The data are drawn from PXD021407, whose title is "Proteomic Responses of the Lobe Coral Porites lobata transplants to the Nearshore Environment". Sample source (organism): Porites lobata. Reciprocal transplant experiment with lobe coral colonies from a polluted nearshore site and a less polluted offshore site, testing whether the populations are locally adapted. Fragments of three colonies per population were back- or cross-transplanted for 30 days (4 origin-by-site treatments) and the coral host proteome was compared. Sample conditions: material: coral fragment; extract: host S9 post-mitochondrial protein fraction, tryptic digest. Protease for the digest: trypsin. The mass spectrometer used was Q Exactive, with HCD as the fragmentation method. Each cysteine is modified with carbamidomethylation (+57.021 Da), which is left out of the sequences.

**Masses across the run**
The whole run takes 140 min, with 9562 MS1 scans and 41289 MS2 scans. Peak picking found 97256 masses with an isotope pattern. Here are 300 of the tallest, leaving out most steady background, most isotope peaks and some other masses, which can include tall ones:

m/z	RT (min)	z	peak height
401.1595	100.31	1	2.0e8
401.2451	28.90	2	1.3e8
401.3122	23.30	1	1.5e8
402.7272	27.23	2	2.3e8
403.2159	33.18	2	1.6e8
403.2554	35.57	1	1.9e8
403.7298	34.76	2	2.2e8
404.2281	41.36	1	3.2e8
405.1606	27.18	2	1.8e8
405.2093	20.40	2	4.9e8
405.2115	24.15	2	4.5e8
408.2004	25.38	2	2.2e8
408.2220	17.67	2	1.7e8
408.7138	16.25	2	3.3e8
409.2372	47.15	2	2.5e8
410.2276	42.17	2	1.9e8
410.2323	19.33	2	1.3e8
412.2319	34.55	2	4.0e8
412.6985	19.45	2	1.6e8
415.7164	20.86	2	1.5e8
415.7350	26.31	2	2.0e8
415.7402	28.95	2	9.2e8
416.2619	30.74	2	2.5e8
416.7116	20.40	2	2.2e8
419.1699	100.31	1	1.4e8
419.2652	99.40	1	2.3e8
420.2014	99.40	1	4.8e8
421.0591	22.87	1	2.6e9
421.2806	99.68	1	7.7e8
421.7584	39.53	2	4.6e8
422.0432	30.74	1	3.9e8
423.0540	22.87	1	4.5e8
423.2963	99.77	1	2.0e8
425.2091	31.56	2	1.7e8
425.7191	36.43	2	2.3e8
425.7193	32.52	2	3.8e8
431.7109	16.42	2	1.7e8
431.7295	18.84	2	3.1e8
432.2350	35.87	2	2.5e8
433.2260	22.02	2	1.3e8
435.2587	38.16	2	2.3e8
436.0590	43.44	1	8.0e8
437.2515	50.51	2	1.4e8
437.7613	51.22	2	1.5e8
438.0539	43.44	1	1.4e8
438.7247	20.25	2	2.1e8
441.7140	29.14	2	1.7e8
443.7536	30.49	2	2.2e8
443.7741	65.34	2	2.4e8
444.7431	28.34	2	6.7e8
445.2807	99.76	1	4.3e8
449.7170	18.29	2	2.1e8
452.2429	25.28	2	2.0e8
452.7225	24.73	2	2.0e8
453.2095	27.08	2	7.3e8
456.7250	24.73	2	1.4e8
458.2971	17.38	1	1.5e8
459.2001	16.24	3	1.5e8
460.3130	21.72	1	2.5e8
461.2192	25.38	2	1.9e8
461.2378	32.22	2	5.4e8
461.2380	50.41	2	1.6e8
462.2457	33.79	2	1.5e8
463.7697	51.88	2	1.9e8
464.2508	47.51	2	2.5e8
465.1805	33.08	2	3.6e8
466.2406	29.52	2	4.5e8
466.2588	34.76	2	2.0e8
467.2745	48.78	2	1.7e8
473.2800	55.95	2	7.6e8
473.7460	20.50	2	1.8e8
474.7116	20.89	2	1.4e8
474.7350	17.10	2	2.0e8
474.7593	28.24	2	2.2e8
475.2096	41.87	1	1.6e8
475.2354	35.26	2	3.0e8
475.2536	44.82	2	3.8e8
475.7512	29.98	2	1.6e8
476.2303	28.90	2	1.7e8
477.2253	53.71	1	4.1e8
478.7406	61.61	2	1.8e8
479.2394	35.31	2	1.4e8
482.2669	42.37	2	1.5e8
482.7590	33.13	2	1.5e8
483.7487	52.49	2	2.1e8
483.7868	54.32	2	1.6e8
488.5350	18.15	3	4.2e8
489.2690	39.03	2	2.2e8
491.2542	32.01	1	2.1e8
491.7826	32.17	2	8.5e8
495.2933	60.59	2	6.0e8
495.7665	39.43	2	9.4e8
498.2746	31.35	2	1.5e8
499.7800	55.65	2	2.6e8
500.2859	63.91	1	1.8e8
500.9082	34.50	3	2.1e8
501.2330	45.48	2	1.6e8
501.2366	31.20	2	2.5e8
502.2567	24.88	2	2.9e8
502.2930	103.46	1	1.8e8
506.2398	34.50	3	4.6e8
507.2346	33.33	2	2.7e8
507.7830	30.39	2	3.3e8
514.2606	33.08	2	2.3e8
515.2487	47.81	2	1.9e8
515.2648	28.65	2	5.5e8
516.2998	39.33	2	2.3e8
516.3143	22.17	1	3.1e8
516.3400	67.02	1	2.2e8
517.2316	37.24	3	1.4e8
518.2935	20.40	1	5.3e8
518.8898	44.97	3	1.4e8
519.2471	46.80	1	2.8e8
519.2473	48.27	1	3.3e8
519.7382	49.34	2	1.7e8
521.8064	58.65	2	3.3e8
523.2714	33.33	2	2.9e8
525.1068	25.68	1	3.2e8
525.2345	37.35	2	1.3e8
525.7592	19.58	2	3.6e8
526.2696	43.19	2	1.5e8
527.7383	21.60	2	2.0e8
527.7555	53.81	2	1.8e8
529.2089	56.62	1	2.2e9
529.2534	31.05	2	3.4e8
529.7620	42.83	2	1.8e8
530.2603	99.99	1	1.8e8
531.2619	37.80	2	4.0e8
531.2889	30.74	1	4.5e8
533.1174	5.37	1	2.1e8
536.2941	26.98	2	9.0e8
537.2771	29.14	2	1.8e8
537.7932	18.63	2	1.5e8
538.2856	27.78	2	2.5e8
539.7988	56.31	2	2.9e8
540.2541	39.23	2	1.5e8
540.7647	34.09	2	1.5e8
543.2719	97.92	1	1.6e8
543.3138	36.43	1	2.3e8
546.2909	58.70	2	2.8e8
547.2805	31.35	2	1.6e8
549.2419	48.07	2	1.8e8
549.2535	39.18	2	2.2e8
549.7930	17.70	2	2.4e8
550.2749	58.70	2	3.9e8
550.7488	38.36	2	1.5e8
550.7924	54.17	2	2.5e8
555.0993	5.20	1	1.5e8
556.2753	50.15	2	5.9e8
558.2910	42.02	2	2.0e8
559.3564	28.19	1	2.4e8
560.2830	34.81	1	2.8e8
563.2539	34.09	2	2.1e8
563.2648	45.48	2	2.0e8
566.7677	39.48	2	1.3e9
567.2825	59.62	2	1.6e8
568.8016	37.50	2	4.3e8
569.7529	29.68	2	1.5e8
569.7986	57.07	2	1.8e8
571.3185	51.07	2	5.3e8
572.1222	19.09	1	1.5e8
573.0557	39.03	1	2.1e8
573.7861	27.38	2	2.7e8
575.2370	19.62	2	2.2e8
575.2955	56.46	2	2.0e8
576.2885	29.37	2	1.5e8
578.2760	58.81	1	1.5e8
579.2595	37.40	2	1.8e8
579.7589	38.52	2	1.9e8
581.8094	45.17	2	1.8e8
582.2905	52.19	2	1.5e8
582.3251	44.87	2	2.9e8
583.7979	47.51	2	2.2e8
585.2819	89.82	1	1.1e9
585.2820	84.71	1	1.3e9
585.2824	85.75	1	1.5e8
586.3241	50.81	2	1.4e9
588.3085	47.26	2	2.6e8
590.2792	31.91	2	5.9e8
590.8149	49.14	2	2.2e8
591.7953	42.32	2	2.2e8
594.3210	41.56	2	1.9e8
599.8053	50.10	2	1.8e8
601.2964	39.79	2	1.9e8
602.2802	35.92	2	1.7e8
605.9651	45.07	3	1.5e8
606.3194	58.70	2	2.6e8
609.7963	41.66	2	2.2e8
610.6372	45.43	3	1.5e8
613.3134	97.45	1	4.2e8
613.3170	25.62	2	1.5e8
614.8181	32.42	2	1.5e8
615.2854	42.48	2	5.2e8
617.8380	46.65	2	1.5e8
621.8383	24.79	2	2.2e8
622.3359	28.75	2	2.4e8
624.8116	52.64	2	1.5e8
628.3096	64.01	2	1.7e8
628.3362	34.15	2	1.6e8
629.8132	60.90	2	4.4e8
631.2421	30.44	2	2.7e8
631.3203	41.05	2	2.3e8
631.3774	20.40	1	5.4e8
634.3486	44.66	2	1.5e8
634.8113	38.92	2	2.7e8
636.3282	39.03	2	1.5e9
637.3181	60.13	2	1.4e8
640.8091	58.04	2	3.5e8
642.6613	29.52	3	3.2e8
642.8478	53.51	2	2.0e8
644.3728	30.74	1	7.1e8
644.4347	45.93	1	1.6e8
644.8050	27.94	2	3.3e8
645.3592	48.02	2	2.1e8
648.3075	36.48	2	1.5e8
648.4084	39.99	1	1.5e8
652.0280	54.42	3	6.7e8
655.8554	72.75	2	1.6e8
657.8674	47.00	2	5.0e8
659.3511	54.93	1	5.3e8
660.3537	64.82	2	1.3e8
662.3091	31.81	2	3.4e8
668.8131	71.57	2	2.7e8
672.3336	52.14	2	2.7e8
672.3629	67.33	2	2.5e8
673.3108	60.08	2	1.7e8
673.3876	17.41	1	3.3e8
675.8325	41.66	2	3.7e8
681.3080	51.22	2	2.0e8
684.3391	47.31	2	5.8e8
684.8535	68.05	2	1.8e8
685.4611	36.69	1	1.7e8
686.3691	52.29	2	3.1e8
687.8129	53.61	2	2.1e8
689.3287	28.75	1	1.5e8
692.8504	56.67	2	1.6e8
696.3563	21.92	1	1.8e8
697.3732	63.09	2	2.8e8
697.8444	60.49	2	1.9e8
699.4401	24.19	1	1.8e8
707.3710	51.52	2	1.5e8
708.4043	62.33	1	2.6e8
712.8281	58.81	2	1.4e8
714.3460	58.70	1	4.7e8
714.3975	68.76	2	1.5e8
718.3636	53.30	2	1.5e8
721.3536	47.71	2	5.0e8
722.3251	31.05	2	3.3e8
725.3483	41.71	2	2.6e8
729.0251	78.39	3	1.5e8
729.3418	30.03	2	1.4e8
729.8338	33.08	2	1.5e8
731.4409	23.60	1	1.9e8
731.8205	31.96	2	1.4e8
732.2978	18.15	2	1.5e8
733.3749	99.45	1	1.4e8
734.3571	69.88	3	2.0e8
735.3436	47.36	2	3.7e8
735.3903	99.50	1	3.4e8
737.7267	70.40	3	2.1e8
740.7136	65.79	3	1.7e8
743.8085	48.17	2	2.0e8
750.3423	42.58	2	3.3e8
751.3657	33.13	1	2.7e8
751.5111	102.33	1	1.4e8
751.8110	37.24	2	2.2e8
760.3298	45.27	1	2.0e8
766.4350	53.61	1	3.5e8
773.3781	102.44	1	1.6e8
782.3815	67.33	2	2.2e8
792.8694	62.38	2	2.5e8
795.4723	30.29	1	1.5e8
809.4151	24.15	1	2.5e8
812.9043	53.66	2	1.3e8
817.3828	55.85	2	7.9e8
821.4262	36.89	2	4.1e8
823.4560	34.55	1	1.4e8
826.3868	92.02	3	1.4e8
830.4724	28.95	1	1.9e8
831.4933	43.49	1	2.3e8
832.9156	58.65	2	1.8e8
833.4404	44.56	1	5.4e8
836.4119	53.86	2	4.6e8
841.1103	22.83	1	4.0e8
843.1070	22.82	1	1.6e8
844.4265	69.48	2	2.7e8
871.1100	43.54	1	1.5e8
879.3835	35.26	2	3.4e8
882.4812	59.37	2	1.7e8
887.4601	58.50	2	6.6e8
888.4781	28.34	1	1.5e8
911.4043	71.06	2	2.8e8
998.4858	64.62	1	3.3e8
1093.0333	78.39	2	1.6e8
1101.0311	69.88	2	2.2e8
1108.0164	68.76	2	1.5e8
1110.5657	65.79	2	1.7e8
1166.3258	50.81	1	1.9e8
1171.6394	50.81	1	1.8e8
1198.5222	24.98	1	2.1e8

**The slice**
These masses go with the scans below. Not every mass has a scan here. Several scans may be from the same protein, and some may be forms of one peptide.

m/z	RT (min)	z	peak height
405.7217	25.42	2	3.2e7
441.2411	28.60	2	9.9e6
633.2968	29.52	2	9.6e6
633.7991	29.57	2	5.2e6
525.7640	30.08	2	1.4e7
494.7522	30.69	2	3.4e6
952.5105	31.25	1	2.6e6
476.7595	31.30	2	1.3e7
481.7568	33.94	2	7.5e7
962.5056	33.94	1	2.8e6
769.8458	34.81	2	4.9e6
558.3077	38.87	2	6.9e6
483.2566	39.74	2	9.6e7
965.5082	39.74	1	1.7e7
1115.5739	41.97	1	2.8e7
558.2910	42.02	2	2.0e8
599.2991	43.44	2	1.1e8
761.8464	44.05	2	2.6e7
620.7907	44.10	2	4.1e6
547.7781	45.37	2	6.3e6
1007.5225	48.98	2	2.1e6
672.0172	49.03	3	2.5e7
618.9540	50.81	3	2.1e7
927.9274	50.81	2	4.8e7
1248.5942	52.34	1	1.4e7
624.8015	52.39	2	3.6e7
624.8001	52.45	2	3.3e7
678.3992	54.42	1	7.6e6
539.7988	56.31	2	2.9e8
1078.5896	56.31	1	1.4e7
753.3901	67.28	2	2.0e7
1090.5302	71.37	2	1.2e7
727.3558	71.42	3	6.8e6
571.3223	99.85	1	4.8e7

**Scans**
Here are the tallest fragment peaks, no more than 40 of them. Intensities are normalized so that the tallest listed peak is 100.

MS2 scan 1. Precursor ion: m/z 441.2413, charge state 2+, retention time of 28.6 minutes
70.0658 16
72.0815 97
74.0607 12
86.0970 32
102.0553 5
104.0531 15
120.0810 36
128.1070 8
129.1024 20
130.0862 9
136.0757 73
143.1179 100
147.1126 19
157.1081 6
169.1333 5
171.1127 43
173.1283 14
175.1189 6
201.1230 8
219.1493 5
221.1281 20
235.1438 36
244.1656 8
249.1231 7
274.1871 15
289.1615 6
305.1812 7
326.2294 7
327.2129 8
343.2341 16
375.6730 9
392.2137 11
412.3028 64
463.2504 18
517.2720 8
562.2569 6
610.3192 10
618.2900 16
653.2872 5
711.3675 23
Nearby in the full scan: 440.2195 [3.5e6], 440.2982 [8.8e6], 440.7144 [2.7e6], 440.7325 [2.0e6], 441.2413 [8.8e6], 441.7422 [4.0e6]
Peptide candidates:
  AVTFASSAK [confident]
Assignments: a2 143.1179; imm(V) 72.0815; b2 171.1127; imm(F) 120.0810; y7 711.3675; y1-H2O 129.1024; internal-TF-CO 221.1281; y1 147.1126; y5 463.2504; imm(T) 74.0607; y4 392.2137; y6 610.3192; y1-NH3 130.0862; y2-NH3 201.1230; a3 244.1656; y3 305.1812; internal-TF 249.1231

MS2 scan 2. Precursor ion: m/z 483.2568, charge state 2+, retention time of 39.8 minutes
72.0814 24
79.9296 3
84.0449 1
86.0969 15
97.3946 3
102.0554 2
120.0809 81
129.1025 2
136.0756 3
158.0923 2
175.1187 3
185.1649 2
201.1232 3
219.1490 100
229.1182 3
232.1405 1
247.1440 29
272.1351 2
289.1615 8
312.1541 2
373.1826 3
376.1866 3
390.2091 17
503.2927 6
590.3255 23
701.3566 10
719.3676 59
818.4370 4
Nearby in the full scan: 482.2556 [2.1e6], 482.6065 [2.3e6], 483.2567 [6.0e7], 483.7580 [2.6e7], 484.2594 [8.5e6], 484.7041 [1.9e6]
Peptide candidates:
  FVESLTGGR [confident]
Assignments: a2 219.1490; imm(F) 120.0809; y7 719.3676; b2 247.1440; imm(V) 72.0814; y6 590.3255; y4 390.2091; imm(L/I) 86.0969; y7-H2O 701.3566; y3 289.1615; y5 503.2927; y8 818.4370; internal-SL 201.1232; internal-VE 229.1182; y1 175.1187; b3 376.1866; y4-NH3 373.1826; y3-NH3 272.1351; y1-NH3 158.0923; imm(E) 102.0554; imm(E-H2O) 84.0449; y2 232.1405

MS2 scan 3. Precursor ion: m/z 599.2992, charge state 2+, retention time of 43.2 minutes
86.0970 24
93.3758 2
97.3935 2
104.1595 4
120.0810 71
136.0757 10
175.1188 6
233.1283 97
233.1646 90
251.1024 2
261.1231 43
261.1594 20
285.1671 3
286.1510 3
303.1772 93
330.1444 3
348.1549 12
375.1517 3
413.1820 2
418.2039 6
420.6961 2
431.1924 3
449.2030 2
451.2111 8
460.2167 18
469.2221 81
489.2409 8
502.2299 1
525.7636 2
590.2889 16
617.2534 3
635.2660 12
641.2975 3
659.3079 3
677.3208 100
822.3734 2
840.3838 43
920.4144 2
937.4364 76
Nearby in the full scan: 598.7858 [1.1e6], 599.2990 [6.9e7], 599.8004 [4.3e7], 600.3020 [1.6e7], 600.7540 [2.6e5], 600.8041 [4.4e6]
Peptide candidates:
  FLPYSTADQR [confident]
Assignments: y6 677.3208; internal-PY-CO 233.1283; y2 303.1772; a2 233.1646; y8^2+ 469.2221; y8 937.4364; imm(F) 120.0810; internal-PY 261.1231; y7 840.3838; imm(L/I) 86.0970; b2 261.1594; y8-H2O^2+ 460.2167; y5 590.2889; internal-PYSTAD 635.2660; internal-PYS 348.1549; imm(Y) 136.0757; y4 489.2409; y3 418.2039; y1 175.1188; y2-NH3 286.1510; y2-H2O 285.1671; internal-PYS-H2O 330.1444; y6-H2O 659.3079; internal-STAD 375.1517; y7-H2O 822.3734; y9^2+ 525.7636; y8-NH3 920.4144; internal-YS 251.1024; y7^2+ 420.6961; internal-PYST 449.2030

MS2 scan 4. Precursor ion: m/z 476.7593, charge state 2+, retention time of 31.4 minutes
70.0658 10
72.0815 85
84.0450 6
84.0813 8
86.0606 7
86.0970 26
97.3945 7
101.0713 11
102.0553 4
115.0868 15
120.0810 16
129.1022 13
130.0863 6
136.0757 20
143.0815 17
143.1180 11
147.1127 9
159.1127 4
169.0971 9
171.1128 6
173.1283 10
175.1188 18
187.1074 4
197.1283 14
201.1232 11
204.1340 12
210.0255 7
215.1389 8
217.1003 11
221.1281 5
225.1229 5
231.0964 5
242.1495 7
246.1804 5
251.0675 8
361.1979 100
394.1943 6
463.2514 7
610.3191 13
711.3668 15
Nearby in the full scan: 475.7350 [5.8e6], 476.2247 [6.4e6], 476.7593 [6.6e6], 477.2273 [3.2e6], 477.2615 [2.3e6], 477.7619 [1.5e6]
Relative to scan 1, this peptide measures about 71.04 Da heavier. The peaks in common include that scan's y1, y5, y6 and y7. Moved by the same mass: that scan's b2 to 242.1495 (b3 here).
Peptide candidates:
  AAVTFASSAK [confident]
Assignments: imm(V) 72.0815; b2 143.0815; imm(F) 120.0810; y7 711.3668; a2 115.0868; y6 610.3191; y1-H2O 129.1022; y2-NH3 201.1232; y1 147.1127; imm(K-NH3) 84.0813; b3 242.1495; y5 463.2514; y1-NH3 130.0863

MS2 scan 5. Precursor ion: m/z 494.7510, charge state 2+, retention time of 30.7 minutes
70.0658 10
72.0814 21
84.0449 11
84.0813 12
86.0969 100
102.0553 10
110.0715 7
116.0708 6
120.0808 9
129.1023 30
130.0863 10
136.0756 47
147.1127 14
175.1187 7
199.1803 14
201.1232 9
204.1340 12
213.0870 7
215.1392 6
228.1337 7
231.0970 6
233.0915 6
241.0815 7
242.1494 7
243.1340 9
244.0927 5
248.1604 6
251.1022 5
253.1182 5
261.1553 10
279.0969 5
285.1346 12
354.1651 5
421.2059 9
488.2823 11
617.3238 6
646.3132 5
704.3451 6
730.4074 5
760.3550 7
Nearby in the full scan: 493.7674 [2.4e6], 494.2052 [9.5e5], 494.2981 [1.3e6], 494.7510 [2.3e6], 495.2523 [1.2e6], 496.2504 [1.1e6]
Peptide candidates:
  EELENLNK [fairly confident]
Assignments: imm(L/I) 86.0969; y1-H2O 129.1023; y1 147.1127; imm(K-NH3) 84.0813; y4 488.2823; imm(E-H2O) 84.0449; y2 261.1553; y1-NH3 130.0863; a1 102.0553; b2-H2O 241.0815; y5 617.3238; a2 231.0970; b3-H2O 354.1651; y6 730.4074

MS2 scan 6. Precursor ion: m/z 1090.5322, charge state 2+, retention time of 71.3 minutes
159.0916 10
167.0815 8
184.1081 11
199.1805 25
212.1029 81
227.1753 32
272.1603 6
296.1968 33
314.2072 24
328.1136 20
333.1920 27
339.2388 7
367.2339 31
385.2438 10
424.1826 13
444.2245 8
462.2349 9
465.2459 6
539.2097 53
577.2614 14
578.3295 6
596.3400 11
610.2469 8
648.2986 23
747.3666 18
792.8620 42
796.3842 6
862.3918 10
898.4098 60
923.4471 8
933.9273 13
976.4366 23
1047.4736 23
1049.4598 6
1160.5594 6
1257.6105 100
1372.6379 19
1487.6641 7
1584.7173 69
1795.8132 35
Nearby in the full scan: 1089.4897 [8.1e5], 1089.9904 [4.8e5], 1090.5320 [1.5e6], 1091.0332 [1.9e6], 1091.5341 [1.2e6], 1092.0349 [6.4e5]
Peptide candidates:
  LLSAPNPDDPLANDVADEWK [confident]
Assignments: y11 1257.6105; internal-PN 212.1029; y14 1584.7173; y16^2+ 898.4098; internal-PNPDD 539.2097; y14^2+ 792.8620; y16 1795.8132; b3-H2O 296.1968; b2 227.1753; b4-H2O 367.2339; y2 333.1920; a2 199.1805; b3 314.2072; y9 1047.4736; y5 648.2986; y8 976.4366; internal-PDD 328.1136; y12 1372.6379; y6 747.3666; y4 577.2614; internal-PNPD 424.1826; y17^2+ 933.9273; b6 596.3400; internal-PN-CO 184.1081; imm(W) 159.0916; b4 385.2438; y7 862.3918; y3 462.2349; b9 923.4471; y3-H2O 444.2245; y13 1487.6641; y10 1160.5594; internal-LSA 272.1603; b6-H2O 578.3295

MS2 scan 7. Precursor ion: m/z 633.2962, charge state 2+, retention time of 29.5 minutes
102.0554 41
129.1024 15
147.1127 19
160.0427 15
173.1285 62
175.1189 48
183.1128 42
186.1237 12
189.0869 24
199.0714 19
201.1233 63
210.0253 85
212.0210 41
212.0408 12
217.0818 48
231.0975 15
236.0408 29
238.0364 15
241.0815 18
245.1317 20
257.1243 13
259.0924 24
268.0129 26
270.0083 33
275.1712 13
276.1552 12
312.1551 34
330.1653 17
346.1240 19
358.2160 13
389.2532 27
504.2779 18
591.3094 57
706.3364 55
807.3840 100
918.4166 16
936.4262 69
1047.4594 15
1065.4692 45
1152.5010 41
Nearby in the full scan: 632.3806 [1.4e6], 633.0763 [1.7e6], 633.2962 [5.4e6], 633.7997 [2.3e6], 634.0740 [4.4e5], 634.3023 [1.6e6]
Peptide candidates:
  LSEETDSDTIR [confident]
Assignments: y7 807.3840; y8 936.4262; b2 201.1233; a2 173.1285; y5 591.3094; y6 706.3364; internal-SE 217.0818; y1 175.1189; y9 1065.4692; b2-H2O 183.1128; imm(E) 102.0554; y10 1152.5010; b3-H2O 312.1551; y3 389.2532; internal-SE-CO 189.0869; internal-EE 259.0924; internal-SE-H2O 199.0714; internal-SEE 346.1240; internal-EE-H2O 241.0815; y4 504.2779; b3 330.1653; y8-H2O 918.4166; y9-H2O 1047.4594; internal-ET 231.0975

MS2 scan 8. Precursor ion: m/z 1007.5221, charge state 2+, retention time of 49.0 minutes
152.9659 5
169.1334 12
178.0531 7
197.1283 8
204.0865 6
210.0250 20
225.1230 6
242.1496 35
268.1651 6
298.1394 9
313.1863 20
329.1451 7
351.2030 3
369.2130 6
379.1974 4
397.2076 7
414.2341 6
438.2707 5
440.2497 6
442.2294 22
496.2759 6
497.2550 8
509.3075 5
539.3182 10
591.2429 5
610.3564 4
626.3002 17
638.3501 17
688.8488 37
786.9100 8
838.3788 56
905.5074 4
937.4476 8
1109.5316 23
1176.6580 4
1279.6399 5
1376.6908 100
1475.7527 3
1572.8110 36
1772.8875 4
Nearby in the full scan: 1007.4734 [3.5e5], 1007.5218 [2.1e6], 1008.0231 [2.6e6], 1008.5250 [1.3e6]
Peptide candidates:
  LQAEPVPGITAVPDEHNAR [confident]
Assignments: y13 1376.6908; y7 838.3788; y13^2+ 688.8488; y15 1572.8110; b2 242.1496; y10 1109.5316; b4 442.2294; b3 313.1863; b6 638.3501; y5 626.3002; internal-PV-CO 169.1334; internal-PGITAV 539.3182; internal-AEP 298.1394; internal-PV 197.1283; y4 497.2550; y8 937.4476; y15^2+ 786.9100; internal-AEPV 397.2076; internal-QAE 329.1451; b2-NH3 225.1230; internal-PGI 268.1651; internal-PGITA 440.2497; a4 414.2341; internal-PGIT 369.2130; y12 1279.6399; a6 610.3564; b9 905.5074; b12 1176.6580; y17 1772.8875; y14 1475.7527; internal-PVPG 351.2030

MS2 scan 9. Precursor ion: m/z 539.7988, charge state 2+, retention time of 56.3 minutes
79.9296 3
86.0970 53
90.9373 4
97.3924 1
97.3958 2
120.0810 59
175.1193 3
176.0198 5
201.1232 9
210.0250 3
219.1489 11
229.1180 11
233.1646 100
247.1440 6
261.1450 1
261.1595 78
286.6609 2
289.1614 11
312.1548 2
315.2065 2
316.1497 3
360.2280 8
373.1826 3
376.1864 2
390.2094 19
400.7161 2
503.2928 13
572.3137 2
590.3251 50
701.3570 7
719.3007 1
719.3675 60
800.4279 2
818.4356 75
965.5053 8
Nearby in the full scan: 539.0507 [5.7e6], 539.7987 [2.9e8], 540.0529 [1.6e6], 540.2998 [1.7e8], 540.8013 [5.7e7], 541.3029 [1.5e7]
Compared with scan 2, this peptide measures about 113.08 Da heavier. The peaks in common include scan 2's y1, y3, y4, y5, y6, y7 and y8. Shifted by that mass: that scan's b2 to 360.2280 (b3 here).
Peptide candidates:
  LFVESLTGGR [confident]
Assignments: a2 233.1646; b2 261.1595; y8 818.4356; y7 719.3675; imm(F) 120.0810; imm(L/I) 86.0970; y6 590.3251; y4 390.2094; y5 503.2928; internal-FV-CO 219.1489; y3 289.1614; internal-VE 229.1180; internal-SL 201.1232; y9 965.5053; b3 360.2280; y7-H2O 701.3570; internal-FV 247.1440; y1 175.1193; internal-VES 316.1497; y4-NH3 373.1826; y6-H2O 572.3137; internal-FVE 376.1864; y8-H2O 800.4279; y6-H2O^2+ 286.6609; y8-H2O^2+ 400.7161

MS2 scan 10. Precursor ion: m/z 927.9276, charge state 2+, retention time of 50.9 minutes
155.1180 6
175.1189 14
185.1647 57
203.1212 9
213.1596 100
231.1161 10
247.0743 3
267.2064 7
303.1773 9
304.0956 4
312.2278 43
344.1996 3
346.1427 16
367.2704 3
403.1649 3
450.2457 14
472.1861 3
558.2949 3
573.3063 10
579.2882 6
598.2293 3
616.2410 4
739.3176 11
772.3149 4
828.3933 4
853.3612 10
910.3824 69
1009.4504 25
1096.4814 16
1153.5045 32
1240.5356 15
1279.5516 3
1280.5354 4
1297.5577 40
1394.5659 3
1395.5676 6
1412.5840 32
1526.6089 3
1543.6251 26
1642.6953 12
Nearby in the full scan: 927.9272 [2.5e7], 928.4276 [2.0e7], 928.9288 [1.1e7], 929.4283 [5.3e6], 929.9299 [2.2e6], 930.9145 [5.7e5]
Peptide candidates:
  VIVMDGSGSVGNCEFQR [confident]
Assignments: b2 213.1596; y7 910.3824; a2 185.1647; b3 312.2278; y12 1297.5577; y10 1153.5045; y13 1412.5840; y14 1543.6251; y8 1009.4504; internal-VMD 346.1427; y9 1096.4814; y11 1240.5356; y3 450.2457; y1 175.1189; y15 1642.6953; y5 739.3176; y6 853.3612; internal-VM 231.1161; internal-VM-CO 203.1212; y2 303.1773; y4 579.2882; y13-NH3 1395.5676; internal-MDG 304.0956; y14^2+ 772.3149; y12-NH3 1280.5354; b9-H2O 828.3933; y13-H2O 1394.5659; internal-VMDG 403.1649; y14-NH3 1526.6089; b5 558.2949; y12-H2O 1279.5516; internal-IVM 344.1996; internal-MD 247.0743

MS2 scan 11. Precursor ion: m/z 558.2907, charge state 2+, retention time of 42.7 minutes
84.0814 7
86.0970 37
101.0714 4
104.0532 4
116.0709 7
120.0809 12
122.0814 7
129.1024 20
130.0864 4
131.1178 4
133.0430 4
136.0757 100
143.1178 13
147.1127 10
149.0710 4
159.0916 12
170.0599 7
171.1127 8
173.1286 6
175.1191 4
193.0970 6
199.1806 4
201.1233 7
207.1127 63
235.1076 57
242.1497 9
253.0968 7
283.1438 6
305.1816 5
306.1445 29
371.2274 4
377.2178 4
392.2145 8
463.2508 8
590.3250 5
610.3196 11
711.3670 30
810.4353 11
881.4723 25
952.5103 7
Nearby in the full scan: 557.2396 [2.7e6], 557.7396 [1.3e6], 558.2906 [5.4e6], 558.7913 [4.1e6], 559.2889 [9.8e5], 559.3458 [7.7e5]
Compared with scan 4, this peptide measures about 163.06 Da heavier. The peaks in common include scan 4's y1, y5, y6 and y7. Moved by the same mass: that scan's b2 to 306.1445 (b3 here).
Peptide candidates:
  YAAVTFASSAK [confident]
Assignments: imm(Y) 136.0757; a2 207.1127; b2 235.1076; y7 711.3670; b3 306.1445; y9 881.4723; y1-H2O 129.1024; internal-AV-CO 143.1178; imm(F) 120.0809; y6 610.3196; y8 810.4353; y1 147.1127; internal-AAV 242.1497; y4 392.2145; internal-AV 171.1127; y5 463.2508; imm(K-NH3) 84.0814; y2-NH3 201.1233; y10 952.5103; y3 305.1816; y1-NH3 130.0864

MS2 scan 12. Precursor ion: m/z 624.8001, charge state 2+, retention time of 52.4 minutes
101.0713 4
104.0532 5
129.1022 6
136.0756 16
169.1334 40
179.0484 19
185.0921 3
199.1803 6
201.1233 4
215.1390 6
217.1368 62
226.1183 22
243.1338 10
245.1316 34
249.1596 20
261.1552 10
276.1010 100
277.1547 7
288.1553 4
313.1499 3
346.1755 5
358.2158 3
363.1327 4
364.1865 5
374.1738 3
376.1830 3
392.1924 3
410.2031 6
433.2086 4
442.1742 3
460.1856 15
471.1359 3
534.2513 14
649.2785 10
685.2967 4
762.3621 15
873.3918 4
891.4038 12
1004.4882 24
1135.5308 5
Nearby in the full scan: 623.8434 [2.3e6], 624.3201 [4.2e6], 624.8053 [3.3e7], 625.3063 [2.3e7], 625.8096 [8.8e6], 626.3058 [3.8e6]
Peptide candidates:
  YISLSPQPSPC [confident]
Assignments: y2 276.1010; a2 249.1596; y1 179.0484; imm(Y) 136.0756; y4 460.1856; b2 277.1547; internal-SPQP 410.2031; b3 364.1865; b3-H2O 346.1755; y6 685.2967; imm(Q) 101.0713; internal-SLS 288.1553; y3 363.1327; y4-H2O 442.1742; internal-SPQ 313.1499

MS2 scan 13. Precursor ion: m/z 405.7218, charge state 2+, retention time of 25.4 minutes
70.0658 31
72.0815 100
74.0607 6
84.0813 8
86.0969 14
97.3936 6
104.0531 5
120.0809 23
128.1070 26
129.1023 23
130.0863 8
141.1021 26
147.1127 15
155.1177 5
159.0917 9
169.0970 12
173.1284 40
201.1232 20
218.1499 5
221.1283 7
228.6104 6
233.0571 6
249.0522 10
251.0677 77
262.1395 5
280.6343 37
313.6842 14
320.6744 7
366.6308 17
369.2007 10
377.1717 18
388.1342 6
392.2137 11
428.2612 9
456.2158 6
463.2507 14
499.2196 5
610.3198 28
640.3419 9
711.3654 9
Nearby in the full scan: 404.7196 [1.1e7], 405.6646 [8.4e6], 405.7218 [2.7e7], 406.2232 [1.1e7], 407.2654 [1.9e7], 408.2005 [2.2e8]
Compared with scan 1, the neutral mass is about 71.04 Da lighter. The peaks in common include scan 1's y1, y4, y5, y6 and y7.
Peptide candidates:
  VTFASSAK [confident]
Assignments: imm(V) 72.0815; a2 173.1284; y6 610.3198; imm(F) 120.0809; y1-H2O 129.1023; b2 201.1232; y1 147.1127; y5 463.2507; y4 392.2137; y7 711.3654; y1-NH3 130.0863; imm(K-NH3) 84.0813; imm(T) 74.0607; y2 218.1499

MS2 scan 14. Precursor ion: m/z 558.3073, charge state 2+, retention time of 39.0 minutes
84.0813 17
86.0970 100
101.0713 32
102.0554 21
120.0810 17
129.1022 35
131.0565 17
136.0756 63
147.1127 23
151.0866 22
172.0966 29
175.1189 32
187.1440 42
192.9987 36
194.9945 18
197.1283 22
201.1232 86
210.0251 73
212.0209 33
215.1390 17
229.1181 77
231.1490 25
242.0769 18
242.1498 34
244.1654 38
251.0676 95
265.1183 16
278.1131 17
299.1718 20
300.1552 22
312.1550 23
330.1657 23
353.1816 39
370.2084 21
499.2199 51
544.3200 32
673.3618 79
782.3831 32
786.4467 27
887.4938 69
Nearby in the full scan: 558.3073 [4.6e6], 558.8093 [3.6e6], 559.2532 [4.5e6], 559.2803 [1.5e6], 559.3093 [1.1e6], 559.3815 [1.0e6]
Peptide candidates:
  VETIEQQIR [confident]
Assignments: imm(L/I) 86.0970; a2 201.1232; y5 673.3618; b2 229.1181; y7 887.4938; y1 175.1189; y4 544.3200; imm(Q) 101.0713; y6 786.4467; b3-H2O 312.1550; b3 330.1657; internal-QQI 370.2084; imm(E) 102.0554

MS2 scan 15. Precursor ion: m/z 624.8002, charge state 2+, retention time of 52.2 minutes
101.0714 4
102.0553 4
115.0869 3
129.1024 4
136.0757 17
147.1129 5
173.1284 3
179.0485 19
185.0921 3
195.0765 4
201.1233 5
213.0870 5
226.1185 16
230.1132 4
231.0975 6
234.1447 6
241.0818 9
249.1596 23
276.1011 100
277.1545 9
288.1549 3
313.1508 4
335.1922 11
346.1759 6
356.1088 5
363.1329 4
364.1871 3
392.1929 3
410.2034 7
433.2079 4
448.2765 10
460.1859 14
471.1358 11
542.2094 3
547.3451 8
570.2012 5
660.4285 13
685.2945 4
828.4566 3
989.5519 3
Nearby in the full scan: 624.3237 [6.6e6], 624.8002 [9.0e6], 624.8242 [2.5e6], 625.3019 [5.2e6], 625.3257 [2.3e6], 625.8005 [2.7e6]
The same precursor as scan 12 and at about the same time. Recurring here: scan 12's b2, b3, y1, y2, y3, y4 and y6.
Peptide candidates:
  YISLSPQPSPC [confident]
Assignments: y2 276.1011; a2 249.1596; y1 179.0485; imm(Y) 136.0757; internal-PQ 226.1185; y4 460.1859; b2 277.1545; internal-SPQP 410.2034; b3-H2O 346.1759; internal-IS 201.1233; y3 363.1329; internal-SPQ 313.1508; y6 685.2945; imm(Q) 101.0714; internal-IS-CO 173.1284; internal-SP 185.0921; internal-SLS 288.1549; b3 364.1871

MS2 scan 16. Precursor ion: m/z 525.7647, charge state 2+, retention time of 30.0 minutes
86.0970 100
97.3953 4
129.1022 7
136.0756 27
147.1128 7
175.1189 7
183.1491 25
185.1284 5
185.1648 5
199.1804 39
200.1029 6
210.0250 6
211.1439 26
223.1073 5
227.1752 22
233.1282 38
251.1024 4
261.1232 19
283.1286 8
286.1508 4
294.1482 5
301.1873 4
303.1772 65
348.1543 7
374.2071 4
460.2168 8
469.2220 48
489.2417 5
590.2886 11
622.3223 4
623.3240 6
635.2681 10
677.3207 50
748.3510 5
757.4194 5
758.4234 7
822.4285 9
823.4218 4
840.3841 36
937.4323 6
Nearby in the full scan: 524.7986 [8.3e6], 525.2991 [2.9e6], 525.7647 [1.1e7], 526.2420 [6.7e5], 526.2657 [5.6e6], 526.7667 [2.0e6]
Relative to scan 3, the neutral mass is about 147.07 Da lighter. Recurring here: scan 3's y1, y2, y4, y5, y6, y7, y8 and y8^2+.
Peptide candidates:
  LPYSTADQR [confident]
Assignments: imm(L/I) 86.0970; y2 303.1772; y6 677.3207; y8^2+ 469.2220; internal-PY-CO 233.1282; y7 840.3841; imm(Y) 136.0756; b2 211.1439; a2 183.1491; internal-PY 261.1232; y5 590.2886; internal-PYSTAD 635.2681; y8-H2O^2+ 460.2168; internal-PYS 348.1543; y1 175.1189; y8 937.4323; b7 748.3510; internal-YS-CO 223.1073; y4 489.2417; internal-YS 251.1024; y2-NH3 286.1508; b3 374.2071

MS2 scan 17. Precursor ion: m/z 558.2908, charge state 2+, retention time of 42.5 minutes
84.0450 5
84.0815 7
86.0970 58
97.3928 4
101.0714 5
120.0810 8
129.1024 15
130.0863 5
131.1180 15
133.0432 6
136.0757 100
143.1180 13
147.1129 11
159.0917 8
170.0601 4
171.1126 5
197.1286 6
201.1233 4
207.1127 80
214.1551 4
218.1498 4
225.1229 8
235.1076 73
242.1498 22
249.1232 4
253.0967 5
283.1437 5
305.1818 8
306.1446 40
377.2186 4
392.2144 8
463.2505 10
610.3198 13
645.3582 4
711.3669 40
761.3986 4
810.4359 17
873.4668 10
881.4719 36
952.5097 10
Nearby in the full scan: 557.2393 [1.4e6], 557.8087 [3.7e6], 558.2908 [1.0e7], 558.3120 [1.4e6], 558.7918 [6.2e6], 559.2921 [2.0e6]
The same precursor as scan 11 and at about the same time. The peaks in common include that scan's y3, y4, y5, y6, y7, y8, y9 and y10.
Peptide candidates:
  YAAVTFASSAK [confident]
Assignments: imm(Y) 136.0757; a2 207.1127; b2 235.1076; b3 306.1446; y7 711.3669; y9 881.4719; internal-AAV 242.1498; y8 810.4359; y1-H2O 129.1024; internal-AV-CO 143.1180; y6 610.3198; y1 147.1129; y5 463.2505; y10 952.5097; y4 392.2144; imm(F) 120.0810; y3 305.1818; imm(K-NH3) 84.0815; internal-AV 171.1126; y1-NH3 130.0863; internal-TF 249.1232; y2 218.1498; y2-NH3 201.1233

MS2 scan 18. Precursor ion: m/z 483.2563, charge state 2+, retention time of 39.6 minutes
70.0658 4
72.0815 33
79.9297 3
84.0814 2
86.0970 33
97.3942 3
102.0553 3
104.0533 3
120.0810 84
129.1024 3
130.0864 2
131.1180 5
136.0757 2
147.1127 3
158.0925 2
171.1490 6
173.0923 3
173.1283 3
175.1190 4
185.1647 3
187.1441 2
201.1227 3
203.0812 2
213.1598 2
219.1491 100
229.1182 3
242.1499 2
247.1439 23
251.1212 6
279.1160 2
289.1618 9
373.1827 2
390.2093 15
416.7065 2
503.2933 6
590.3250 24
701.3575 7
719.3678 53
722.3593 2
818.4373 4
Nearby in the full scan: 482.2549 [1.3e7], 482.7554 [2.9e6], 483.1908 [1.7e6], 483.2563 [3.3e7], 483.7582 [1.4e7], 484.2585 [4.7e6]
The same precursor as scan 2 and at about the same time. Recurring here: scan 2's b2, y1, y3, y4, y5, y6, y7 and y8.
Peptide candidates:
  FVESLTGGR [confident]
Assignments: a2 219.1491; imm(F) 120.0810; y7 719.3678; imm(L/I) 86.0970; imm(V) 72.0815; y6 590.3250; b2 247.1439; y4 390.2093; y3 289.1618; y7-H2O 701.3575; y5 503.2933; y1 175.1190; y8 818.4373; internal-SL 201.1227; internal-VE 229.1182; internal-SL-CO 173.1283; imm(E) 102.0553; y1-NH3 158.0925; y4-NH3 373.1827

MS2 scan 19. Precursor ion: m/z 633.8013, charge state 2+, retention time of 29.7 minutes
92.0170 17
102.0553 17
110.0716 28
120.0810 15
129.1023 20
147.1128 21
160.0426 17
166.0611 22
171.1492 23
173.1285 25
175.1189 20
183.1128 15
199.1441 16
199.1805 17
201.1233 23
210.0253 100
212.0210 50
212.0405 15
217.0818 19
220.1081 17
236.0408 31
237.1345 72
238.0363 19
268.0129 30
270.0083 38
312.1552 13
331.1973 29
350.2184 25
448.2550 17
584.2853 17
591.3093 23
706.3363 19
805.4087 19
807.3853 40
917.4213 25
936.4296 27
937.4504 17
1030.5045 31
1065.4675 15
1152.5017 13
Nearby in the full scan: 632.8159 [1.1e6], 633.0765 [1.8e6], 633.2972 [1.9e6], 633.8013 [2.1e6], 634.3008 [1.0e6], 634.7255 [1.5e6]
Peptide candidates:
  LSEETDSDTIR isolated at M+1 [confident]
Assignments: y7 807.3853; y8 936.4296; a2 173.1285; b2 201.1233; y5 591.3093; y1 175.1189; y6 706.3363; imm(E) 102.0553; y9 1065.4675; b2-H2O 183.1128; b3-H2O 312.1552; y10 1152.5017

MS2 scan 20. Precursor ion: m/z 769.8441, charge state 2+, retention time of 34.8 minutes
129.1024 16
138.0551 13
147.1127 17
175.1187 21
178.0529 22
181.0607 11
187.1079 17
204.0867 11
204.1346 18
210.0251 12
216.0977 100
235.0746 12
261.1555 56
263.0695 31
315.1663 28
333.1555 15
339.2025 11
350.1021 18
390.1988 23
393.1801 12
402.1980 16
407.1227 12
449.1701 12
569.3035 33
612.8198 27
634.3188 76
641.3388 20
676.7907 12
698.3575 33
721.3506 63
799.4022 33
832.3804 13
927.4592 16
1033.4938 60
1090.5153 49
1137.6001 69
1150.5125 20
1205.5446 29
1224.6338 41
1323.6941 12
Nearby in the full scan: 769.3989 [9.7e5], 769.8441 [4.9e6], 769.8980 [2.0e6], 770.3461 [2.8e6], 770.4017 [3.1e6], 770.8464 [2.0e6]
Peptide candidates:
  VSM[+15.9949]DGPSQSPFEGGK [confident]
Assignments: y6 634.3188; y7 721.3506; y10 1033.4938; y3 261.1555; y11 1090.5153; internal-M[+15.9949]D 263.0695; y12 1205.5446; y4 390.1988; internal-SM[+15.9949]D 350.1021; y2 204.1346; b2 187.1079; y1 147.1127; y1-H2O 129.1024; y8-NH3 832.3804; internal-SM[+15.9949]DG 407.1227; y13^2+ 676.7907; b4 449.1701; internal-SM[+15.9949] 235.0746
Further peaks fit a co-eluting peptide: SQVSPIQTGPGPAGSR, 2+, precursor 769.90. Ions: y1 175.1187; b2 216.0977; b3 315.1663; b4 402.1980; y7 641.3388; y8 698.3575; y9 799.4022; y10 927.4592; y12 1137.6001; y13 1224.6338; y14 1323.6941

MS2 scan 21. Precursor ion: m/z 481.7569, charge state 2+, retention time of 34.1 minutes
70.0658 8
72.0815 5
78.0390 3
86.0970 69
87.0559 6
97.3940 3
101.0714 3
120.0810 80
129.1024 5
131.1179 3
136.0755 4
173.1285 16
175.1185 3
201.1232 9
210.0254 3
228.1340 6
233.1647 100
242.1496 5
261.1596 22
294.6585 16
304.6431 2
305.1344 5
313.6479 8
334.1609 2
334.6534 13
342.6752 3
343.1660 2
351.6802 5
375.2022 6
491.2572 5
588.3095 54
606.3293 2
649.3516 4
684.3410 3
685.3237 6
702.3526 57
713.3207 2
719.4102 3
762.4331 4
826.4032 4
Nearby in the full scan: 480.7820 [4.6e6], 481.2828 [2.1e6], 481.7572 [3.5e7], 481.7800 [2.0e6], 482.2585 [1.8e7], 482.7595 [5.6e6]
Peptide candidates:
  FINPTNTR [fairly confident]
Assignments: a2 233.1647; imm(F) 120.0810; imm(L/I) 86.0970; y6 702.3526; y5 588.3095; b2 261.1596; y5^2+ 294.6585; imm(P) 70.0658; b3 375.2022; y6-NH3 685.3237; internal-IN 228.1340; imm(N) 87.0559; y6^2+ 351.6802; y4 491.2572; y1 175.1185; y6-H2O^2+ 342.6752; y6-H2O 684.3410; y6-NH3^2+ 343.1660

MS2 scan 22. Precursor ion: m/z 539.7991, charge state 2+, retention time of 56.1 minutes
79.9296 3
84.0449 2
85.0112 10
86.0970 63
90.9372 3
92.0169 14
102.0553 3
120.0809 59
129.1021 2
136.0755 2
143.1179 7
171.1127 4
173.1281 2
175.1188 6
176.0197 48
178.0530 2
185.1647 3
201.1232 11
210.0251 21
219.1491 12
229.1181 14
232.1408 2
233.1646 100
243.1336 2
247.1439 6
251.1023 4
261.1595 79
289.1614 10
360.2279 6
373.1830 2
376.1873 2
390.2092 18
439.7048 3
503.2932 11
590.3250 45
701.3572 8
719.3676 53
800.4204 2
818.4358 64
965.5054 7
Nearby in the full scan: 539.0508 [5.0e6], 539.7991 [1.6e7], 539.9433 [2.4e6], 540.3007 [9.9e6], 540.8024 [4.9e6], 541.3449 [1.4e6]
The same precursor as scan 9 and at about the same time. Shared peaks include scan 9's y1, y3, y4, y5, y6, y7, y8 and y9.
Peptide candidates:
  LFVESLTGGR [confident]
Assignments: a2 233.1646; b2 261.1595; y8 818.4358; imm(L/I) 86.0970; imm(F) 120.0809; y7 719.3676; y6 590.3250; y4 390.2092; internal-VE 229.1181; internal-FV-CO 219.1491; internal-SL 201.1232; y5 503.2932; y3 289.1614; y7-H2O 701.3572; y9 965.5054; b3 360.2279; y1 175.1188; internal-FV 247.1439; imm(E) 102.0553; internal-FVE 376.1873; internal-SL-CO 173.1281; imm(E-H2O) 84.0449; y8-H2O 800.4204; y2 232.1408; y4-NH3 373.1830

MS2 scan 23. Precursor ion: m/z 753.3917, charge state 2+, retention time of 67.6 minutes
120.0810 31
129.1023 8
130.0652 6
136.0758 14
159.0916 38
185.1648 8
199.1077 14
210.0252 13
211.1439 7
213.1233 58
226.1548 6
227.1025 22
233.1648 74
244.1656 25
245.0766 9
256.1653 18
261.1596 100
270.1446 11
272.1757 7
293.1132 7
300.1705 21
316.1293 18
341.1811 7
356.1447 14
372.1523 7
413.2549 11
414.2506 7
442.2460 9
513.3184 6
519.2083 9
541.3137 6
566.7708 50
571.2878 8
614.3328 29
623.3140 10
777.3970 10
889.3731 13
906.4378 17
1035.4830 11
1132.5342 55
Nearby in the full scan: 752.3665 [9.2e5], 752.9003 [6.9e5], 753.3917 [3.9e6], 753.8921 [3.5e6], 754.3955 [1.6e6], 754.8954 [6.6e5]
Peptide candidates:
  LFLPEEYPMAAPK [confident]
Assignments: b2 261.1596; a2 233.1648; y10 1132.5342; y10^2+ 566.7708; imm(F) 120.0810; y6 614.3328; y2 244.1656; internal-PE 227.1025; y8 906.4378; internal-PEE 356.1447; imm(Y) 136.0758; internal-PE-CO 199.1077; y9 1035.4830; y7 777.3970; y11^2+ 623.3140; internal-PEEY 519.2083; y1-H2O 129.1023; internal-LP 211.1439; internal-EY 293.1132; y2-H2O 226.1548

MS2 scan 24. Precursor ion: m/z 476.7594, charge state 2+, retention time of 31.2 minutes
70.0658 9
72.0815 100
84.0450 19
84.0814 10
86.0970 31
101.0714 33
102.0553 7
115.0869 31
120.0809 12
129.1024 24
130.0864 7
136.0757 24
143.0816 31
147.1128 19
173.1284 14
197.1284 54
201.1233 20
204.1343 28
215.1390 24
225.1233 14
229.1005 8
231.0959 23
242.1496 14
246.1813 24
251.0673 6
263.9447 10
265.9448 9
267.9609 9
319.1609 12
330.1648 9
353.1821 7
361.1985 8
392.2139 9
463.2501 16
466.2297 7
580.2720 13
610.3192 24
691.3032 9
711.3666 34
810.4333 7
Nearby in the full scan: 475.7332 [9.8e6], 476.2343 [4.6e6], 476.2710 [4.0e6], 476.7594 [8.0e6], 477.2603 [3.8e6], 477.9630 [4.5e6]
The same precursor as scan 4 and at about the same time. Recurring here: scan 4's b2, b3, y1, y5, y6 and y7.
Peptide candidates:
  AAVTFASSAK [confident]
Assignments: imm(V) 72.0815; y7 711.3666; b2 143.0816; a2 115.0869; y6 610.3192; y1-H2O 129.1024; y2-NH3 201.1233; y1 147.1128; y5 463.2501; b3 242.1496; imm(F) 120.0809; imm(K-NH3) 84.0814; y4 392.2139; y8 810.4333; y1-NH3 130.0864

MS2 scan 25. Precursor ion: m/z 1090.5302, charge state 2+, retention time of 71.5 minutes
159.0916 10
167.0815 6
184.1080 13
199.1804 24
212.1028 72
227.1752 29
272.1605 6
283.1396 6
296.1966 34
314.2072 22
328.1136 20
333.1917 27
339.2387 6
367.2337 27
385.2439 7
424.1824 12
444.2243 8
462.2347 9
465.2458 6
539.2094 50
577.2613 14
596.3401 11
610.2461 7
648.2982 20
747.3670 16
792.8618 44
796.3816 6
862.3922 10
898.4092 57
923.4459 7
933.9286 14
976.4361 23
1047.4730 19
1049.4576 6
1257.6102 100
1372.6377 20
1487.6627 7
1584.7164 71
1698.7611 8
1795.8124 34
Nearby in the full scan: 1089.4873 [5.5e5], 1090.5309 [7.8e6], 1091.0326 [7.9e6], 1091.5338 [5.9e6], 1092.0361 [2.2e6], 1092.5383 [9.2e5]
The same precursor as scan 6 and at about the same time. Shared peaks include that scan's y11, y12, y13, y14, y14^2+, y16, y16^2+ and y17^2+.
Peptide candidates:
  LLSAPNPDDPLANDVADEWK [confident]
Assignments: y11 1257.6102; internal-PN 212.1028; y14 1584.7164; y16^2+ 898.4092; internal-PNPDD 539.2094; y14^2+ 792.8618; b3-H2O 296.1966; y16 1795.8124; b2 227.1752; b4-H2O 367.2337; y2 333.1917; a2 199.1804; y8 976.4361; b3 314.2072; y12 1372.6377; internal-PDD 328.1136; y5 648.2982; y9 1047.4730; y6 747.3670; y4 577.2613; y17^2+ 933.9286; internal-PN-CO 184.1080; internal-PNPD 424.1824; b6 596.3401; y7 862.3922; imm(W) 159.0916; y3 462.2347; y15 1698.7611; y3-H2O 444.2243; b4 385.2439; b9 923.4459; y13 1487.6627; internal-APN 283.1396; internal-LSA 272.1605

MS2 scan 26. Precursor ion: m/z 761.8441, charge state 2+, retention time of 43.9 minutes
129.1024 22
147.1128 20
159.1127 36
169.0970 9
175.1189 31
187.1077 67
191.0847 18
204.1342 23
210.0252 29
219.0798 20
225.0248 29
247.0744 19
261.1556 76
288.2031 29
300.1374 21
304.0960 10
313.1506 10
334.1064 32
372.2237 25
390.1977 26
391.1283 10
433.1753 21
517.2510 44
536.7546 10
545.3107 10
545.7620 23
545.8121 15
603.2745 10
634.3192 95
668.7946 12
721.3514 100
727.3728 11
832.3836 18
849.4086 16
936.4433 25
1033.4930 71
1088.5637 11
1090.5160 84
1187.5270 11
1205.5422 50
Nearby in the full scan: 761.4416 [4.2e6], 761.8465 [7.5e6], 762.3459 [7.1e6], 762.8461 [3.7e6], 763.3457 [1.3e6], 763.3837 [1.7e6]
Against scan 20, the neutral mass is about 16.00 Da lighter. The peaks in common include scan 20's y2, y3, y4, y6, y7, y10, y11 and y12. Moved by the same mass, divided by the ion's charge: that scan's b4 to 433.1753, y13^2+ to 668.7946.
Peptide candidates:
  VSMDGPSQSPFEGGK [confident]
Assignments: y7 721.3514; y6 634.3192; y11 1090.5160; y3 261.1556; y10 1033.4930; b2 187.1077; y12 1205.5422; y10^2+ 517.2510; a2 159.1127; internal-SMD 334.1064; y4 390.1977; y9 936.4433; y11^2+ 545.7620; y2 204.1342; y1-H2O 129.1024; b4 433.1753; b3-H2O 300.1374; y1 147.1128; internal-SM 219.0798; internal-MD 247.0744; internal-SM-CO 191.0847; y8-NH3 832.3836; y8 849.4086; y13^2+ 668.7946; y12-H2O 1187.5270; internal-SMDG 391.1283; y11-H2O^2+ 536.7546; internal-PSQ 313.1506; internal-MDG 304.0960; y12^2+ 603.2745; b2-H2O 169.0970

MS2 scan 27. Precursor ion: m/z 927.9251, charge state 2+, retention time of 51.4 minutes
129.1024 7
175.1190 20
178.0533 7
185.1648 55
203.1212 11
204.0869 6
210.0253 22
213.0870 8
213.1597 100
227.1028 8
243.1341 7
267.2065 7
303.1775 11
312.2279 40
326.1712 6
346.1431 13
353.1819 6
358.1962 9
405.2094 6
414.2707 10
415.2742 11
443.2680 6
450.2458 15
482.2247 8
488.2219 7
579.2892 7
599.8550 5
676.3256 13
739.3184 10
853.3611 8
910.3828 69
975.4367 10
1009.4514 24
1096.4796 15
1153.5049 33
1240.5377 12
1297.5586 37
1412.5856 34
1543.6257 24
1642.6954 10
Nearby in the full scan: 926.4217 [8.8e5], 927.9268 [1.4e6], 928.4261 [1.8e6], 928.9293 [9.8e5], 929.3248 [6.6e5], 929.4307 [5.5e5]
Same precursor as scan 10. Recurring here: that scan's y8, y9, y10, y11, y12, y13, y14 and y15.
Peptide candidates:
  VIVMDGSGSVGNCEFQR [confident]
Assignments: b2 213.1597; y7 910.3828; a2 185.1648; b3 312.2279; y12 1297.5586; y13 1412.5856; y10 1153.5049; y14 1543.6257; y8 1009.4514; y1 175.1190; y9 1096.4796; y3 450.2458; internal-VMD 346.1431; y11 1240.5377; a4 415.2742; y2 303.1775; y5 739.3184; y15 1642.6954; y6 853.3611; y4 579.2892; b4 443.2680

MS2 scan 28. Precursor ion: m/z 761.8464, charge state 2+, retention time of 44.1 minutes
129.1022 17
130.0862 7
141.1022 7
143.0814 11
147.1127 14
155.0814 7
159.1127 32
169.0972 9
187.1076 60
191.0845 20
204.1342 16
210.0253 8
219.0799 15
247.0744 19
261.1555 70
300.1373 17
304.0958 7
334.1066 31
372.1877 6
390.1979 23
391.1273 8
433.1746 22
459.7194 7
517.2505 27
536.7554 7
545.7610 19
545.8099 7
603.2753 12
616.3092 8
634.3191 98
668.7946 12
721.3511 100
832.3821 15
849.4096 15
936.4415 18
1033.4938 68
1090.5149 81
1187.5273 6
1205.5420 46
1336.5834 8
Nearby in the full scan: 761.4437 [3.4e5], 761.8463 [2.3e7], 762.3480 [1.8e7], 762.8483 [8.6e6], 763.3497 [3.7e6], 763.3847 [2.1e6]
The same precursor as scan 26 and at about the same time. The peaks in common include scan 26's y9, y10, y10^2+, y11, y11^2+, y12, y12^2+ and y13^2+.
Peptide candidates:
  VSMDGPSQSPFEGGK [confident]
Assignments: y7 721.3511; y6 634.3191; y11 1090.5149; y3 261.1555; y10 1033.4938; b2 187.1076; y12 1205.5420; a2 159.1127; internal-SMD 334.1066; y10^2+ 517.2505; y4 390.1979; b4 433.1746; internal-SM-CO 191.0845; y11^2+ 545.7610; internal-MD 247.0744; y9 936.4415; b3-H2O 300.1373; y1-H2O 129.1022; y2 204.1342; y8 849.4096; internal-SM 219.0799; y8-NH3 832.3821; y1 147.1127; y13^2+ 668.7946; y12^2+ 603.2753; b2-H2O 169.0972; y6-H2O 616.3092; internal-SMDG 391.1273; y13 1336.5834; y9-H2O^2+ 459.7194; internal-GP 155.0814; y11-H2O^2+ 536.7554; y1-NH3 130.0862; internal-MDG 304.0958; y12-H2O 1187.5273; y4-H2O 372.1877

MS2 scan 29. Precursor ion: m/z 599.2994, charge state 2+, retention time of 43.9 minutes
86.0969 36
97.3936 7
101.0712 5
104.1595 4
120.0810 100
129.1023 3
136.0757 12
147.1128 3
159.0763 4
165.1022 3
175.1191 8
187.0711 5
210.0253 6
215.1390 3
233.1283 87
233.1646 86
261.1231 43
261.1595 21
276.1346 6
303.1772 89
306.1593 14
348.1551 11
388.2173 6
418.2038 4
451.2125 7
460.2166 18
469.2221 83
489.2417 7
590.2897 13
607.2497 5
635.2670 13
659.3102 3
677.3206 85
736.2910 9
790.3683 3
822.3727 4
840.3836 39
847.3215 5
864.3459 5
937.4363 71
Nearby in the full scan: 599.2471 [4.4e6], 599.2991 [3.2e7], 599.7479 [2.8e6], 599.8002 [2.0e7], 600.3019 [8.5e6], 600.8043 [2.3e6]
The same precursor as scan 3. Shared peaks include that scan's y2, y3, y4, y5, y6, y7, y8 and y8^2+.
Peptide candidates:
  FLPYSTADQR [confident]
Assignments: imm(F) 120.0810; y2 303.1772; internal-PY-CO 233.1283; a2 233.1646; y6 677.3206; y8^2+ 469.2221; y8 937.4363; internal-PY 261.1231; y7 840.3836; imm(L/I) 86.0969; b2 261.1595; y8-H2O^2+ 460.2166; internal-PYSTAD 635.2670; y5 590.2897; imm(Y) 136.0757; internal-PYS 348.1551; y1 175.1191; y4 489.2417; imm(Q) 101.0712; internal-AD 187.0711; y3 418.2038; internal-AD-CO 159.0763; y7-H2O 822.3727; y6-H2O 659.3102

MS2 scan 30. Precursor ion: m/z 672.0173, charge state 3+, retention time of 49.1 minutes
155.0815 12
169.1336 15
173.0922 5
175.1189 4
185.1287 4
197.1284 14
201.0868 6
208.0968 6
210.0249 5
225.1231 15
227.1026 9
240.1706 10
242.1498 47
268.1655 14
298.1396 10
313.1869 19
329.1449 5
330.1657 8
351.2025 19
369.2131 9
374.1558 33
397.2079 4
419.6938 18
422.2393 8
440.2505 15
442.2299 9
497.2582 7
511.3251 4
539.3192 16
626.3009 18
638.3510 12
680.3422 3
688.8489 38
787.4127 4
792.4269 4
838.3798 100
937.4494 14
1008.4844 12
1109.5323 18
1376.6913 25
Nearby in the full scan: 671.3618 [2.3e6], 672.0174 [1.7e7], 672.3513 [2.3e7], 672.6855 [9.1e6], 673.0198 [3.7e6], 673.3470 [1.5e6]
Same neutral mass as scan 8, in a different charge state and at about the same time. The peaks in common include that scan's b6, y4, y5, y7, y8, y10, y13 and y13^2+.
Peptide candidates:
  LQAEPVPGITAVPDEHNAR [confident]
Assignments: y7 838.3798; b2 242.1498; y13^2+ 688.8489; y13 1376.6913; b3 313.1869; internal-PVPG 351.2025; y5 626.3009; y7^2+ 419.6938; y10 1109.5323; internal-PGITAV 539.3192; internal-PV-CO 169.1336; internal-PGITA 440.2505; b2-NH3 225.1231; y8 937.4494; internal-PGI 268.1655; internal-PV 197.1284; y9 1008.4844; internal-PG 155.0815; b6 638.3510; internal-AEP 298.1396; internal-PGIT 369.2131; internal-EP 227.1026; b4 442.2299; y4 497.2582; internal-AE 201.0868; internal-QAE 329.1449; internal-TA 173.0922; internal-AEPV 397.2079; b8 792.4269; y1 175.1189; y13-NH3^2+ 680.3422

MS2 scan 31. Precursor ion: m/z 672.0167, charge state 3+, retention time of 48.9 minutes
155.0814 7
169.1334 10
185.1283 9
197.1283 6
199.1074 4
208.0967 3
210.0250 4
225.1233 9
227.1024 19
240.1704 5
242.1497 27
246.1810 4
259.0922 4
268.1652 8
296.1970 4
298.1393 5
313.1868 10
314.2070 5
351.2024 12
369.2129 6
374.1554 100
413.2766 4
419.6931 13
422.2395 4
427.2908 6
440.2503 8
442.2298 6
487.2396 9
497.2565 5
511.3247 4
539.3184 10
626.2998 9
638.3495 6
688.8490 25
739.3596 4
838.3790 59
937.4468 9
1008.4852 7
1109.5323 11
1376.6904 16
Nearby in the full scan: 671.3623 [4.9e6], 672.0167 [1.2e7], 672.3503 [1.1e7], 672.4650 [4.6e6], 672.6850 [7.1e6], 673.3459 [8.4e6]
Same neutral mass as scan 8, in a different charge state and at about the same time. The peaks in common include scan 8's b6, y4, y5, y7, y8, y10, y13 and y13^2+.
Peptide candidates:
  LQAEPVPGITAVPDEHNAR [confident]
Assignments: y7 838.3790; b2 242.1497; y13^2+ 688.8490; internal-EP 227.1024; y13 1376.6904; y7^2+ 419.6931; internal-PVPG 351.2024; y10 1109.5323; internal-PGITAV 539.3184; internal-PV-CO 169.1334; b3 313.1868; y5 626.2998; b2-NH3 225.1233; y8 937.4468; internal-PGITA 440.2503; internal-PGI 268.1652; internal-PG 155.0814; y9 1008.4852; b6 638.3495; internal-PV 197.1283; b4 442.2298; internal-PGIT 369.2129; internal-AEP 298.1393; y4 497.2565; internal-EP-CO 199.1074

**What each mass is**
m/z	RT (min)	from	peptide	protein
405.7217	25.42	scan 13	VTFASSAK	VWFA domain-containing protein (A0ABN8PIT9)
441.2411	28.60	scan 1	AVTFASSAK	VWFA domain-containing protein (A0ABN8PIT9)
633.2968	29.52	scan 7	LSEETDSDTIR	Tropomyosin (A0ABN8MVF9)
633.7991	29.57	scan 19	LSEETDSDTIR isolated at M+1	Tropomyosin (A0ABN8MVF9)
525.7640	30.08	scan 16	LPYSTADQR	VWFA domain-containing protein (A0ABN8PIT9)
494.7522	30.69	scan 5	EELENLNK	Tropomyosin (A0ABN8MVF9)
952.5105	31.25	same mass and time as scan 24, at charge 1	AAVTFASSAK	VWFA domain-containing protein (A0ABN8PIT9)
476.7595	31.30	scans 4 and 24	AAVTFASSAK	VWFA domain-containing protein (A0ABN8PIT9)
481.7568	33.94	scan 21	FINPTNTR	VWFA domain-containing protein (A0ABN8PIT9)
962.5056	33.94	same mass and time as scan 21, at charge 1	FINPTNTR	VWFA domain-containing protein (A0ABN8PIT9)
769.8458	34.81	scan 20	VSM[+15.9949]DGPSQSPFEGGK	UBC core domain-containing protein (A0ABN8QHH7)
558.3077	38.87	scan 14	VETIEQQIR	Tropomyosin (A0ABN8MVF9)
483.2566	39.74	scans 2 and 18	FVESLTGGR	VWFA domain-containing protein (A0ABN8PIT9)
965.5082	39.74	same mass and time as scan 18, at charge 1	FVESLTGGR	VWFA domain-containing protein (A0ABN8PIT9)
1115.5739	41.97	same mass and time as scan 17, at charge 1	YAAVTFASSAK	VWFA domain-containing protein (A0ABN8PIT9)
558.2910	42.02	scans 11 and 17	YAAVTFASSAK	VWFA domain-containing protein (A0ABN8PIT9)
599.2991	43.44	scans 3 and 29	FLPYSTADQR	VWFA domain-containing protein (A0ABN8PIT9)
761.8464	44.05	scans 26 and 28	VSMDGPSQSPFEGGK	UBC core domain-containing protein (A0ABN8QHH7)
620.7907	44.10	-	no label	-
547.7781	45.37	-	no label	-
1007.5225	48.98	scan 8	LQAEPVPGITAVPDEHNAR	UBC core domain-containing protein (A0ABN8QHH7)
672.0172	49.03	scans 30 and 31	LQAEPVPGITAVPDEHNAR	UBC core domain-containing protein (A0ABN8QHH7)
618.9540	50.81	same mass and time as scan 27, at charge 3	VIVMDGSGSVGNCEFQR	VWFA domain-containing protein (A0ABN8PIT9)
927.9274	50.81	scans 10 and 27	VIVMDGSGSVGNCEFQR	VWFA domain-containing protein (A0ABN8PIT9)
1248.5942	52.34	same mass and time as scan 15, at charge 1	YISLSPQPSPC	VWFA domain-containing protein (A0ABN8PIT9)
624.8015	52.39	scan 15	YISLSPQPSPC	VWFA domain-containing protein (A0ABN8PIT9)
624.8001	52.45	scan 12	YISLSPQPSPC	VWFA domain-containing protein (A0ABN8PIT9)
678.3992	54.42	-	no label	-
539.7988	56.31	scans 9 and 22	LFVESLTGGR	VWFA domain-containing protein (A0ABN8PIT9)
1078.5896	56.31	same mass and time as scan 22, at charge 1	LFVESLTGGR	VWFA domain-containing protein (A0ABN8PIT9)
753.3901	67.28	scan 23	LFLPEEYPMAAPK	UBC core domain-containing protein (A0ABN8QHH7)
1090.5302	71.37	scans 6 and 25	LLSAPNPDDPLANDVADEWK	UBC core domain-containing protein (A0ABN8QHH7)
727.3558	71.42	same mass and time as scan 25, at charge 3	LLSAPNPDDPLANDVADEWK	UBC core domain-containing protein (A0ABN8QHH7)
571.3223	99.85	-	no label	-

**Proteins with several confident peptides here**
- Scans 1, 2, 3, 4, 9, 10, 11, 12, 13, 15, 16, 17, 18, 21, 22, 24, 27 and 29: 11 peptides of VWFA domain-containing protein (PLOB_00043972, A0ABN8PIT9). These scans cover residues 71-78, 91-107, 132-142, 147-156, 179-188 and 281-291 of its 291 residues.
- Scans 5, 7, 14 and 19: 3 peptides of Tropomyosin (PLOB_00016093, A0ABN8MVF9). These scans cover residues 55-62, 151-161 and 183-191 of its 241 residues.
- Scans 6, 8, 20, 23, 25, 26, 28, 30 and 31: 4 peptides of UBC core domain-containing protein (PLOB_00006810, A0ABN8QHH7). These scans cover residues 16-34, 38-52, 57-69 and 112-131 of its 142 residues.